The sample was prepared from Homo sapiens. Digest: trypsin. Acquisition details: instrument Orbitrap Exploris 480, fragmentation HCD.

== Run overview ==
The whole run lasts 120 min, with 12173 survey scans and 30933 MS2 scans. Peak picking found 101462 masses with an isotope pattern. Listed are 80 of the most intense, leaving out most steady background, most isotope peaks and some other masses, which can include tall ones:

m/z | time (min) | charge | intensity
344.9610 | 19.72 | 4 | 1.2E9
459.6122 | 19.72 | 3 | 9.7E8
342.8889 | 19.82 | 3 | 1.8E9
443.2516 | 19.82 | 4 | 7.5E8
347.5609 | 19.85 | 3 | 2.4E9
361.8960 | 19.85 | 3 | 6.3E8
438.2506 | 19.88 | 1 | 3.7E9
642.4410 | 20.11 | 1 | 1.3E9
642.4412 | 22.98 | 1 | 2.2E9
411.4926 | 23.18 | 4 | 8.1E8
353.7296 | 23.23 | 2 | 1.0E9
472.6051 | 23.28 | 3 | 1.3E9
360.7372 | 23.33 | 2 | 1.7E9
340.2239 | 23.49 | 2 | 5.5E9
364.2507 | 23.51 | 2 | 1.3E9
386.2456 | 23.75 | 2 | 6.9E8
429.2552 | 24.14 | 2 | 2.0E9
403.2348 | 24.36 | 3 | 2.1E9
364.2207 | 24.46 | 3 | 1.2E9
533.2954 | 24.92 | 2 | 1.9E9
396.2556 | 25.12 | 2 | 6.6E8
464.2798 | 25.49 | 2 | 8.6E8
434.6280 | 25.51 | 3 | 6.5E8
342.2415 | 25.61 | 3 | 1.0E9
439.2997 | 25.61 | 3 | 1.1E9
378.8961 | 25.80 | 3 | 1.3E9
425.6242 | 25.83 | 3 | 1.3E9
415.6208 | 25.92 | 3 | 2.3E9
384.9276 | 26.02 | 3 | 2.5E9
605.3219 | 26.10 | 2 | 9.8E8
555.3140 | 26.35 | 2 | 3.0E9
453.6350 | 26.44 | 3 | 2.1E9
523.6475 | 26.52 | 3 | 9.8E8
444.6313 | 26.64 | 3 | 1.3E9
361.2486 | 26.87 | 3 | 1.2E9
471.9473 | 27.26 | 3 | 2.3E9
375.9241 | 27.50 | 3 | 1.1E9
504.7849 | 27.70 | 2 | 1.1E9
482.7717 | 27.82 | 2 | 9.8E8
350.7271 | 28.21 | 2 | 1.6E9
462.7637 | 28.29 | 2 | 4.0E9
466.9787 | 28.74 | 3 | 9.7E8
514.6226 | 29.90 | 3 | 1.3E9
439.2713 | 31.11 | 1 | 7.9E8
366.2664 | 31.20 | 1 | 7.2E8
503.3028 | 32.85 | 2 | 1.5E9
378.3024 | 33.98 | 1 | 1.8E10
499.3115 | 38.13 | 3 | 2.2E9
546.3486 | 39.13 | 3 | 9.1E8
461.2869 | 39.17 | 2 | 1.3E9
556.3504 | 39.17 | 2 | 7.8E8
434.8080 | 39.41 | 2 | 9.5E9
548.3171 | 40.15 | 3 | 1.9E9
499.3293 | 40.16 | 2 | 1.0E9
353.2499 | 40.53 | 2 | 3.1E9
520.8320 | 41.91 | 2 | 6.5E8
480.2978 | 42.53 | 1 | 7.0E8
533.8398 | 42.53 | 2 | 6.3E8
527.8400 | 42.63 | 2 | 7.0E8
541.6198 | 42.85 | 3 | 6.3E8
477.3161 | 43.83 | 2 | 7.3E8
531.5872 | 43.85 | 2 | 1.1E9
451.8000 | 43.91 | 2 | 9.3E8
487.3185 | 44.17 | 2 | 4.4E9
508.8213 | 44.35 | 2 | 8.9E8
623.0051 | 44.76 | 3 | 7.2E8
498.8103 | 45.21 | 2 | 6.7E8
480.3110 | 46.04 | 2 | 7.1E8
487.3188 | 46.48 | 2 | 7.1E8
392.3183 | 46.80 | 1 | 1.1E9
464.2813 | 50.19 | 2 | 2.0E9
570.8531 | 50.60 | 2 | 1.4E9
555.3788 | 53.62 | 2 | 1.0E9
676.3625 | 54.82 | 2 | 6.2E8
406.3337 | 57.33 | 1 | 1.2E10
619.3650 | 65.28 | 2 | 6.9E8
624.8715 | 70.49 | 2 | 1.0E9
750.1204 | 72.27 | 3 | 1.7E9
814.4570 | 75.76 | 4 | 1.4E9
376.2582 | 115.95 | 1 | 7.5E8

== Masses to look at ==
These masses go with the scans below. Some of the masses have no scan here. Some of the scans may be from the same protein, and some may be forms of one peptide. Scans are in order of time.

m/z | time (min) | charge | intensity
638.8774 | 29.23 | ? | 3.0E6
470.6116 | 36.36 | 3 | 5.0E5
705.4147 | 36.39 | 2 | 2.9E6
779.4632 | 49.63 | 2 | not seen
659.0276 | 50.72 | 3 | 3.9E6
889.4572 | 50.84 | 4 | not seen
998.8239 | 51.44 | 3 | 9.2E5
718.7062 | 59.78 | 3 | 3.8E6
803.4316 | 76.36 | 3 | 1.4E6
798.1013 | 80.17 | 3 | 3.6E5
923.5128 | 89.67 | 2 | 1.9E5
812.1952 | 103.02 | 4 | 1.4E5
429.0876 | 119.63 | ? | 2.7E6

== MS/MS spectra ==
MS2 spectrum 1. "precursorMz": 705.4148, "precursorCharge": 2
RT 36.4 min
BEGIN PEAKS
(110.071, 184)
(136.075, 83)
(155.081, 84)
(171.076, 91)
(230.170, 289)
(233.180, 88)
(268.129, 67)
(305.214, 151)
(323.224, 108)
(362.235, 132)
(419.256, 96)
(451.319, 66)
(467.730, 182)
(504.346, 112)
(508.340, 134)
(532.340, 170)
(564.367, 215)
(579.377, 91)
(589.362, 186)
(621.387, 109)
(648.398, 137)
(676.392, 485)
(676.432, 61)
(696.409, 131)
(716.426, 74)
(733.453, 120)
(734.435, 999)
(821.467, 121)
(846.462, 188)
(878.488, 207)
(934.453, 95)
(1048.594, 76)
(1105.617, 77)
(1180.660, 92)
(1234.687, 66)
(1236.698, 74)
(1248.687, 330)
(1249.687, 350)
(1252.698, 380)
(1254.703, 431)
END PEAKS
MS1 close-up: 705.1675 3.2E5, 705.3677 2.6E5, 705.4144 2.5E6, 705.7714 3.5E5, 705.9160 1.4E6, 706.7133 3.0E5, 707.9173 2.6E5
What each peak is: [(451.319, "y1 +K[TMTpro]"), (564.367, "y2 +P[Oxidation]"), (621.387, "y3 +G"), (734.435, "y4 +P[Oxidation]"), (821.467, "y5 +S"), (878.488, "y6 +G"), (1048.594, "y8 +GL"), (362.235, "b1 +[TMTpro]-G"), (419.256, "b2 +G"), (532.340, "b3 +L"), (589.362, "b4 +G"), (676.392, "b5 +S"), (846.462, "b7 +P[Oxidation]G"), (716.426, "y4-H2O"), (504.346, "a3"), (648.398, "a5"), (696.409, "prec-H2O^2"), (171.076, "internal-P[Oxidation]G"), (305.214, "whole tag")]
Best match: [TMTpro]-GGLGSP[Oxidation]GP[Oxidation]K[TMTpro]
How sure: fairly high
Not ruled out: -

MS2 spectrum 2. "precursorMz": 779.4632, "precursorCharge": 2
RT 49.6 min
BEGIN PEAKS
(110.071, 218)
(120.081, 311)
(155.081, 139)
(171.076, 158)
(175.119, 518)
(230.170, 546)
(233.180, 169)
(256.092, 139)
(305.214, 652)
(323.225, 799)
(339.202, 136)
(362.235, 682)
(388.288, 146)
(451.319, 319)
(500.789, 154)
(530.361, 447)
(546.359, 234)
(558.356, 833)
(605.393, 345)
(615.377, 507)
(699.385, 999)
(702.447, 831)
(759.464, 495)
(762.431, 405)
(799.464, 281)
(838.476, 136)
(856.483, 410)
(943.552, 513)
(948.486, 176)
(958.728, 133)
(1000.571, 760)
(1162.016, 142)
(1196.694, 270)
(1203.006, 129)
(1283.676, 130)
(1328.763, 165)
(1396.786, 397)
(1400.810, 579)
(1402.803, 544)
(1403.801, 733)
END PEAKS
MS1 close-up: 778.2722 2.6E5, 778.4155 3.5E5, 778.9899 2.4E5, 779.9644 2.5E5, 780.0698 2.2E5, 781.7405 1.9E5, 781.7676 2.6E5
What each peak is: [(451.319, "y1 +K[TMTpro]"), (605.393, "y3 +PG"), (702.447, "y4 +P"), (759.464, "y5 +G"), (943.552, "y7 +PS"), (1000.571, "y8 +G"), (500.789, "y8^2"), (1196.694, "y10 +PV"), (362.235, "b1 +[TMTpro]-G"), (558.356, "b3 +PV"), (615.377, "b4 +G"), (799.464, "b6 +PS"), (856.483, "b7 +G"), (838.476, "b7-H2O"), (530.361, "a3"), (155.081, "internal-GP"), (305.214, "whole tag")]
Best match: [TMTpro]-GPVGPSGPPGK[TMTpro]
How sure: high
Not ruled out: -

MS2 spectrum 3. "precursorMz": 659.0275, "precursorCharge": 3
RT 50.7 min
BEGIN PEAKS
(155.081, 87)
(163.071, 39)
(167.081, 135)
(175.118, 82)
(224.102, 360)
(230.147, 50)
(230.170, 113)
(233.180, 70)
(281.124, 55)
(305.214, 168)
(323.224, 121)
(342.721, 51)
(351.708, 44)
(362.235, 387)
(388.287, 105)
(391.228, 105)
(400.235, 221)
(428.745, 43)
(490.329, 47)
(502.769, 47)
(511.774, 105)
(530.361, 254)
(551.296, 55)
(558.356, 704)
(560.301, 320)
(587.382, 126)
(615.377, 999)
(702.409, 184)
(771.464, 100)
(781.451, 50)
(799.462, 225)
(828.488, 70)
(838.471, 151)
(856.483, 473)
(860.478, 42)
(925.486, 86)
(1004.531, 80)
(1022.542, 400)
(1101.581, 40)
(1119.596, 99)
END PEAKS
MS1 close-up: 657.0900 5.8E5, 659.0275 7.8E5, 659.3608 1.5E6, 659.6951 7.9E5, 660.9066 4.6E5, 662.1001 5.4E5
Relative to scan 2, the neutral mass is about 417.15 Da heavier. Recurring here: that scan's b1, b3, b4, b6 and b7. Moved by the same mass: that scan's y3 to 1022.542 (y8 here), y4 to 1119.596 (y9 here).
What each peak is: [(163.071, "y2 +SG"), (925.486, "y7"), (1022.542, "y8 +P"), (511.774, "y8^2"), (1119.596, "y9 +P"), (560.301, "y9^2"), (362.235, "b1 +[TMTpro]-G"), (558.356, "b3 +PV"), (615.377, "b4 +G"), (799.462, "b6 +PS"), (856.483, "b7 +G"), (1004.531, "y8-H2O"), (502.769, "y8-H2O^2"), (1101.581, "y9-H2O"), (551.296, "y9-H2O^2"), (781.451, "b6-H2O"), (838.471, "b7-H2O"), (530.361, "a3"), (587.382, "a4"), (771.464, "a6"), (828.488, "a7"), (155.081, "internal-GP"), (490.329, "internal-GK[TMTpro]"), (702.409, "internal-PGK[TMTpro]D"), (860.478, "internal-PGK[TMTpro]DGT"), (305.214, "whole tag")]
Best match: [TMTpro]-GPVGPSGPPGK[TMTpro]DGTSG
How sure: high
Not ruled out: -

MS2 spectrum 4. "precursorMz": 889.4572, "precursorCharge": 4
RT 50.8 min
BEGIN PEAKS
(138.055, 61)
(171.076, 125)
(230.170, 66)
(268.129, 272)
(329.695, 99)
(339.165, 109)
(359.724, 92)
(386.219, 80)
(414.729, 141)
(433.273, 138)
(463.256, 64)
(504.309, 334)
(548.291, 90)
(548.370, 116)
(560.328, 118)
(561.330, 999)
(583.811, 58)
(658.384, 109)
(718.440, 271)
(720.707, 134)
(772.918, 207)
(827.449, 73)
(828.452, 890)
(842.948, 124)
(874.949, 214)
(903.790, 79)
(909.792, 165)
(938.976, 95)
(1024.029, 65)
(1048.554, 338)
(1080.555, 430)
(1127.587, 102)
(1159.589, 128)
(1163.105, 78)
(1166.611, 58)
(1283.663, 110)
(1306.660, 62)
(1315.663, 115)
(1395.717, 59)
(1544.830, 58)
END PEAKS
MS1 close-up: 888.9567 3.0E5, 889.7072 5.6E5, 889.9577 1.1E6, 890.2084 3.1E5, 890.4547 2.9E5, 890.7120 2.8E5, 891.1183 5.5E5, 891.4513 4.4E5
What each peak is: [(548.370, "y2 +PK[TMTpro]"), (718.440, "y4 +P[Oxidation]G"), (359.724, "y4^2"), (1544.830, "y13"), (772.918, "y13^2"), (874.949, "y15^2 +GM[Oxidation]"), (938.976, "y16^2 +Q"), (1024.029, "y18^2 +GL"), (1080.555, "y19^2 +P[Oxidation]"), (720.707, "y19^3"), (1159.589, "y21^2 +GT"), (1315.663, "y25^2"), (909.792, "y26^3 +P"), (433.273, "b2 +[TMTpro]-GA"), (504.309, "b3 +A"), (561.330, "b4 +G"), (658.384, "b5 +P"), (828.452, "b7 +P[Oxidation]G"), (1166.611, "b11"), (1395.717, "b14 +AGT"), (842.948, "y15-CH4SO^2"), (1048.554, "y19-CH4SO^2"), (1127.587, "y21-CH4SO^2"), (1283.663, "y25-CH4SO^2"), (1306.660, "y25-H2O^2"), (171.076, "internal-P[Oxidation]G"), (268.129, "internal-GPP[Oxidation]"), (339.165, "internal-AGPP[Oxidation]")]
Best match: [TMTpro]-GAAGPP[Oxidation]GPP[Oxidation]GAAGTP[Oxidation]GLQGM[Oxidation]P[Oxidation]GERGGLGSP[Oxidation]GPK[TMTpro]
How sure: low
Not ruled out: -

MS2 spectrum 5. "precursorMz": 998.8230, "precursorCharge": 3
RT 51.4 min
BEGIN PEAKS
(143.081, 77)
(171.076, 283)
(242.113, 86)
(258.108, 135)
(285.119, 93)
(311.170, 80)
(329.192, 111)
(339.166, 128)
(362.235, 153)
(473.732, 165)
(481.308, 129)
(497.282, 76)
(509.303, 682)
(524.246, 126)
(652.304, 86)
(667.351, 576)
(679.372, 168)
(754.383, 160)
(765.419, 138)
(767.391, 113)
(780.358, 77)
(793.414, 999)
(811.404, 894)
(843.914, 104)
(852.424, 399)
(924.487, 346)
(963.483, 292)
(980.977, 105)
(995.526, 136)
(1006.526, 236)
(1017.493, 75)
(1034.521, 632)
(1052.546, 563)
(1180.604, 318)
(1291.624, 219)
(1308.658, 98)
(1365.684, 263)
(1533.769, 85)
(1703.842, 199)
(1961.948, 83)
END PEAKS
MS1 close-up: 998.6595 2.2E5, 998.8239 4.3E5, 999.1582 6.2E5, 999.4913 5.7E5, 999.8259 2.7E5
What each peak is: [(329.192, "y3 +GPR"), (497.282, "y5 +PA"), (667.351, "y7 +P[Oxidation]G"), (754.383, "y8 +S"), (811.404, "y9 +G"), (924.487, "y10 +I"), (995.526, "y11 +A"), (1052.546, "y12 +G"), (1180.604, "y13 +Q"), (1308.658, "y14 +Q"), (1365.684, "y15 +G"), (1533.769, "y17 +PA"), (767.391, "y17^2"), (1703.842, "y19 +P[Oxidation]G"), (852.424, "y19^2"), (980.977, "y22^2 +P[Oxidation]GS"), (362.235, "b1 +[TMTpro]-G"), (509.303, "b2 +F"), (679.372, "b4 +P[Oxidation]G"), (793.414, "b5 +N"), (963.483, "b7 +P[Oxidation]G"), (1034.521, "b8 +A"), (1291.624, "b11 +P[Oxidation]GS"), (843.914, "y19-NH3^2"), (1017.493, "b8-NH3"), (481.308, "a2"), (765.419, "a5"), (1006.526, "a8"), (143.081, "internal-P[Oxidation]G-CO"), (171.076, "internal-P[Oxidation]G"), (242.113, "internal-P[Oxidation]GA"), (258.108, "internal-P[Oxidation]GS"), (285.119, "internal-P[Oxidation]GN"), (339.166, "internal-P[Oxidation]GPA"), (524.246, "internal-P[Oxidation]GPAGQ")]
Best match: [TMTpro]-GFP[Oxidation]GNP[Oxidation]GAP[Oxidation]GSP[Oxidation]GPAGQQGAIGSP[Oxidation]GPAGPR
How sure: medium
Not ruled out: -

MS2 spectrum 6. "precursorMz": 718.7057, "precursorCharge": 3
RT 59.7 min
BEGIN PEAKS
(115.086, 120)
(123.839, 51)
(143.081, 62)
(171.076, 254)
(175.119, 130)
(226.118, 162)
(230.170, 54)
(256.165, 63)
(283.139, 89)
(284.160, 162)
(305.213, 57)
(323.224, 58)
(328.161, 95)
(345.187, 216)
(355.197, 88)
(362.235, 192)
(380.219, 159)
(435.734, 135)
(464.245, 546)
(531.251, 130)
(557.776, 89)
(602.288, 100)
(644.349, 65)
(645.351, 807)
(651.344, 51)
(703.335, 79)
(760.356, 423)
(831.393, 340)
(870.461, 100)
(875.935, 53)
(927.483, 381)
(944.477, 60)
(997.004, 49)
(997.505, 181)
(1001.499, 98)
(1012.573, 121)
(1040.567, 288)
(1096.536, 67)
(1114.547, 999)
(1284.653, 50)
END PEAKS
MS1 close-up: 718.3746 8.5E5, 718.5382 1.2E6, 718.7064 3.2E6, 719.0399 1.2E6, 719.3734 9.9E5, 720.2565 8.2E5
What each peak is: [(175.119, "y1 +R"), (345.187, "y3 +P[Oxidation]G"), (531.251, "y5 +GE"), (602.288, "y6 +A"), (703.335, "y7 +T"), (760.356, "y8 +G"), (831.393, "y9 +A"), (944.477, "y10 +L"), (1001.499, "y11 +G"), (1114.547, "y12 +P[Oxidation]"), (557.776, "y12^2"), (1284.653, "y14 +GL"), (362.235, "b1 +[TMTpro]-G"), (645.351, "b4 +P[Oxidation]P[Oxidation]G"), (870.461, "b6 +PQ"), (927.483, "b7 +G"), (1040.567, "b8 +L"), (328.161, "y3-NH3"), (1096.536, "y12-H2O"), (1012.573, "a8"), (143.081, "internal-P[Oxidation]G-CO"), (171.076, "internal-P[Oxidation]G"), (226.118, "internal-PQ"), (283.139, "internal-GPQ"), (284.160, "internal-GLP[Oxidation]"), (355.197, "internal-P[Oxidation]GLA"), (305.213, "whole tag")]
Best match: [TMTpro]-GP[Oxidation]P[Oxidation]GPQGLP[Oxidation]GLAGTAGEP[Oxidation]GR
How sure: medium
Not ruled out: -

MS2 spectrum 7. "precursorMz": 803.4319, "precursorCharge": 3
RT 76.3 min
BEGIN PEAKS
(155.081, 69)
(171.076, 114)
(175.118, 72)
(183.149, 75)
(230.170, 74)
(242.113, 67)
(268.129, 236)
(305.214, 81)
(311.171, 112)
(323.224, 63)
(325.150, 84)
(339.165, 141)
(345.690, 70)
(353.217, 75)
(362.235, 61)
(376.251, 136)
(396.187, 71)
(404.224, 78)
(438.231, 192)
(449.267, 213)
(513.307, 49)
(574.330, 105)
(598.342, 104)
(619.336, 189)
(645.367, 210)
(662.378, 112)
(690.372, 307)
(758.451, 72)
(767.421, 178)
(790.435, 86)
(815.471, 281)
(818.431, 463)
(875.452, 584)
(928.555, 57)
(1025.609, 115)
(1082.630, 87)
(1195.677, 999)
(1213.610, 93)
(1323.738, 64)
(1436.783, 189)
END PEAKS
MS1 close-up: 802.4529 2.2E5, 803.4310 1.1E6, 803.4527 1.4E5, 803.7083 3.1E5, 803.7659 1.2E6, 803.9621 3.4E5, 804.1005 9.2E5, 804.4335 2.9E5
What each peak is: [(175.118, "y1 +R"), (404.224, "y4 +TGA"), (574.330, "y6 +GI"), (645.367, "y7 +A"), (758.451, "y8 +I"), (815.471, "y9 +G"), (928.555, "y10 +L"), (1025.609, "y11 +P"), (513.307, "y11^2"), (1082.630, "y12 +G"), (1195.677, "y13 +P[Oxidation]"), (598.342, "y13^2"), (1323.738, "y15 +GA"), (1436.783, "y16 +P[Oxidation]"), (767.421, "y17^2 +P"), (362.235, "b1 +[TMTpro]-G"), (449.267, "b2 +S"), (619.336, "b4 +P[Oxidation]G"), (690.372, "b5 +A"), (818.431, "b6 +Q"), (875.452, "b7 +G"), (1213.610, "b11"), (662.378, "a5"), (790.435, "a6"), (155.081, "internal-GP"), (171.076, "internal-P[Oxidation]G"), (242.113, "internal-P[Oxidation]GA"), (268.129, "internal-GPP[Oxidation]"), (325.150, "internal-GPP[Oxidation]G"), (339.165, "internal-PP[Oxidation]GA"), (396.187, "internal-QGPP[Oxidation]"), (438.231, "internal-P[Oxidation]GPLG"), (305.214, "whole tag")]
Best match: [TMTpro]-GSP[Oxidation]GAQGPP[Oxidation]GAP[Oxidation]GPLGIAGITGAR
How sure: medium
Not ruled out: -

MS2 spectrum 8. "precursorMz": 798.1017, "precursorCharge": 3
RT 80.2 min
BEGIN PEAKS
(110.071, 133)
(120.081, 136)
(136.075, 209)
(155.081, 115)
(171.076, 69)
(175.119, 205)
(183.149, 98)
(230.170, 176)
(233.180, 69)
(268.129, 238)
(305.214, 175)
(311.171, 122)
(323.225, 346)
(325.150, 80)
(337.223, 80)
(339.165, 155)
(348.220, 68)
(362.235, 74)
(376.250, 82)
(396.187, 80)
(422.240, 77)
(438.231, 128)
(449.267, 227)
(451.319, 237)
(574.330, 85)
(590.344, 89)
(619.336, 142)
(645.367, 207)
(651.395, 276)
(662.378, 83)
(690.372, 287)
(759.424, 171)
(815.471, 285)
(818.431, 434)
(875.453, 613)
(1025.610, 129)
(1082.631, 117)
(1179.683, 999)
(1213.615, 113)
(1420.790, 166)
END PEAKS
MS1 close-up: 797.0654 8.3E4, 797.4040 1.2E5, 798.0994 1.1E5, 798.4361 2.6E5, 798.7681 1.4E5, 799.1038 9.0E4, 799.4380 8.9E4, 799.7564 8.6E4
What each peak is: [(175.119, "y1 +R"), (574.330, "y6"), (645.367, "y7 +A"), (815.471, "y9 +GI"), (1025.610, "y11 +PL"), (1082.631, "y12 +G"), (1179.683, "y13 +P"), (590.344, "y13^2"), (1420.790, "y16 +P[Oxidation]GA"), (759.424, "y17^2 +P"), (362.235, "b1 +[TMTpro]-G"), (449.267, "b2 +S"), (619.336, "b4 +P[Oxidation]G"), (690.372, "b5 +A"), (818.431, "b6 +Q"), (875.453, "b7 +G"), (1213.615, "b11"), (662.378, "a5"), (155.081, "internal-GP"), (171.076, "internal-P[Oxidation]G"), (268.129, "internal-GPP[Oxidation]"), (325.150, "internal-GPP[Oxidation]G"), (339.165, "internal-PP[Oxidation]GA"), (396.187, "internal-QGPP[Oxidation]"), (422.240, "internal-PGPLG"), (305.214, "whole tag")]
Best match: [TMTpro]-GSP[Oxidation]GAQGPP[Oxidation]GAPGPLGIAGITGAR
How sure: medium
Not ruled out: -

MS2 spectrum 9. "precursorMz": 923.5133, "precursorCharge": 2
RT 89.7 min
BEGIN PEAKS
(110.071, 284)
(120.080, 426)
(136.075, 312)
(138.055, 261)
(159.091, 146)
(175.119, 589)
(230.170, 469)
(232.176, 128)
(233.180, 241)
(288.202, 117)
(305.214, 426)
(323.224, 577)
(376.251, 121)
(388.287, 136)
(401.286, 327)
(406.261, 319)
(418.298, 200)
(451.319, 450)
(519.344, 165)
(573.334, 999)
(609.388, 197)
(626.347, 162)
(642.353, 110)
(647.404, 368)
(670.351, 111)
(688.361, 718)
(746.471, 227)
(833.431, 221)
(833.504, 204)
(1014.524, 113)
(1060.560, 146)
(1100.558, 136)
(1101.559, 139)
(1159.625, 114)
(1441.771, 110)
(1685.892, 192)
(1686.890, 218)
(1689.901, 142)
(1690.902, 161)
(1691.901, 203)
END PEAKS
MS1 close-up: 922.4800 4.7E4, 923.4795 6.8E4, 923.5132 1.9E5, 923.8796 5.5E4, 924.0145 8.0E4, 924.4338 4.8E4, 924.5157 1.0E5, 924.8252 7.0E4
What each peak is: [(175.119, "y1 +R"), (288.202, "y2 +I"), (401.286, "y3 +L"), (573.334, "y5 +GD"), (688.361, "y6 +N[Deamidated]"), (1100.558, "y10"), (406.261, "b1 +[TMTpro]-T"), (519.344, "b2 +L"), (647.404, "b3 +Q"), (746.471, "b4 +V"), (833.504, "b5 +S"), (670.351, "y6-H2O"), (305.214, "whole tag"), (1101.559, "y10 M+1")]
Best match: [TMTpro]-TLQVSPLDN[Deamidated]GDLIR
How sure: high
Not ruled out: -

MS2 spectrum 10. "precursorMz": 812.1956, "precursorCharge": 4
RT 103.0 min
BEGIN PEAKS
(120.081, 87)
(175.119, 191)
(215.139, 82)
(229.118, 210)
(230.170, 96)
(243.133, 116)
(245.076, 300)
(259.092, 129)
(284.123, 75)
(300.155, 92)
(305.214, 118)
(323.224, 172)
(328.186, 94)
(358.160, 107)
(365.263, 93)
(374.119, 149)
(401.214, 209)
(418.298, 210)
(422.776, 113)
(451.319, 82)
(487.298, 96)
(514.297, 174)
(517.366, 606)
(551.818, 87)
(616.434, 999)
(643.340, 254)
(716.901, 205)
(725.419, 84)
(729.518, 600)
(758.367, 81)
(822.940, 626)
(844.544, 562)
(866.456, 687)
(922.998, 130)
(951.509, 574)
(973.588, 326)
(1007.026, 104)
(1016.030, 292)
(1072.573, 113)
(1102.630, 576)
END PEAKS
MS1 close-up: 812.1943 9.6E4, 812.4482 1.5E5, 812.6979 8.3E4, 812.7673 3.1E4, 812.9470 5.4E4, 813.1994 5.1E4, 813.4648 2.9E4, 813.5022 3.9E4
What each peak is: [(175.119, "y1 +R"), (401.214, "y3 +PE"), (514.297, "y4 +L"), (643.340, "y5 +E"), (758.367, "y6 +D"), (716.901, "y9^2 +ELK[TMTpro]"), (822.940, "y11^2 +PD"), (866.456, "y12^2 +S"), (922.998, "y13^2 +I"), (951.509, "y14^2 +G"), (1016.030, "y15^2 +E"), (1072.573, "y16^2 +L"), (418.298, "b1 +[TMTpro]-L"), (517.366, "b2 +V"), (616.434, "b3 +V"), (729.518, "b4 +L"), (844.544, "b5 +D"), (973.588, "b6 +E"), (1102.630, "b7 +E"), (1007.026, "y15-H2O^2"), (215.139, "internal-EL-CO"), (229.118, "internal-LD"), (243.133, "internal-EL"), (245.076, "internal-DE"), (259.092, "internal-EE"), (300.155, "internal-LEG"), (328.186, "internal-VLD"), (358.160, "internal-LDE"), (374.119, "internal-DEE"), (305.214, "whole tag")]
Best match: [TMTpro]-LVVLDEELEGISPDELK[TMTpro]DELPER
How sure: high
Not ruled out: -

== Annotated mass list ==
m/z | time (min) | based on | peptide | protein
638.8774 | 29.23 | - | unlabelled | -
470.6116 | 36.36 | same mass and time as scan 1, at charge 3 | [TMTpro]-GGLGSP[Oxidation]GP[Oxidation]K[TMTpro] | COL3A1
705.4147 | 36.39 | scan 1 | [TMTpro]-GGLGSP[Oxidation]GP[Oxidation]K[TMTpro] | COL3A1
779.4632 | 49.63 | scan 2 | [TMTpro]-GPVGPSGPPGK[TMTpro] | COL3A1
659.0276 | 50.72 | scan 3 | [TMTpro]-GPVGPSGPPGK[TMTpro]DGTSG | COL3A1
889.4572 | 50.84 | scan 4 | [TMTpro]-GAAGPP[Oxidation]GPP[Oxidation]GAAGTP[Oxidation]GLQGM[Oxidation]P[Oxidation]GERGGLGSP[Oxidation]GPK[TMTpro] (only a guess) | COL3A1, if the peptide is right
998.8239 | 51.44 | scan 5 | [TMTpro]-GFP[Oxidation]GNP[Oxidation]GAP[Oxidation]GSP[Oxidation]GPAGQQGAIGSP[Oxidation]GPAGPR (uncertain) | COL3A1, if the peptide is right
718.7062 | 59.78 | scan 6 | [TMTpro]-GP[Oxidation]P[Oxidation]GPQGLP[Oxidation]GLAGTAGEP[Oxidation]GR (uncertain) | COL3A1, if the peptide is right
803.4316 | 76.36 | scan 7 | [TMTpro]-GSP[Oxidation]GAQGPP[Oxidation]GAP[Oxidation]GPLGIAGITGAR (uncertain) | COL3A1, if the peptide is right
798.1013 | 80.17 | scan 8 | [TMTpro]-GSP[Oxidation]GAQGPP[Oxidation]GAPGPLGIAGITGAR (uncertain) | COL3A1, if the peptide is right
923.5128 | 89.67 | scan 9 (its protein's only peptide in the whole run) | [TMTpro]-TLQVSPLDN[Deamidated]GDLIR | PTPN6 (rests on one peptide)
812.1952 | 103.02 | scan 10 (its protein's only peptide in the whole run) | [TMTpro]-LVVLDEELEGISPDELK[TMTpro]DELPER | GMFB (rests on one peptide)
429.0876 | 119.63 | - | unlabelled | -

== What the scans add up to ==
- Scans 1, 2 and 3: 3 peptides of Collagen alpha-1(III) chain (COL3A1, P02461). These scans cover residues 732-740 and 1140-1155 of its 1466 residues. Scans 4, 5, 6, 7 and 8 may belong here too.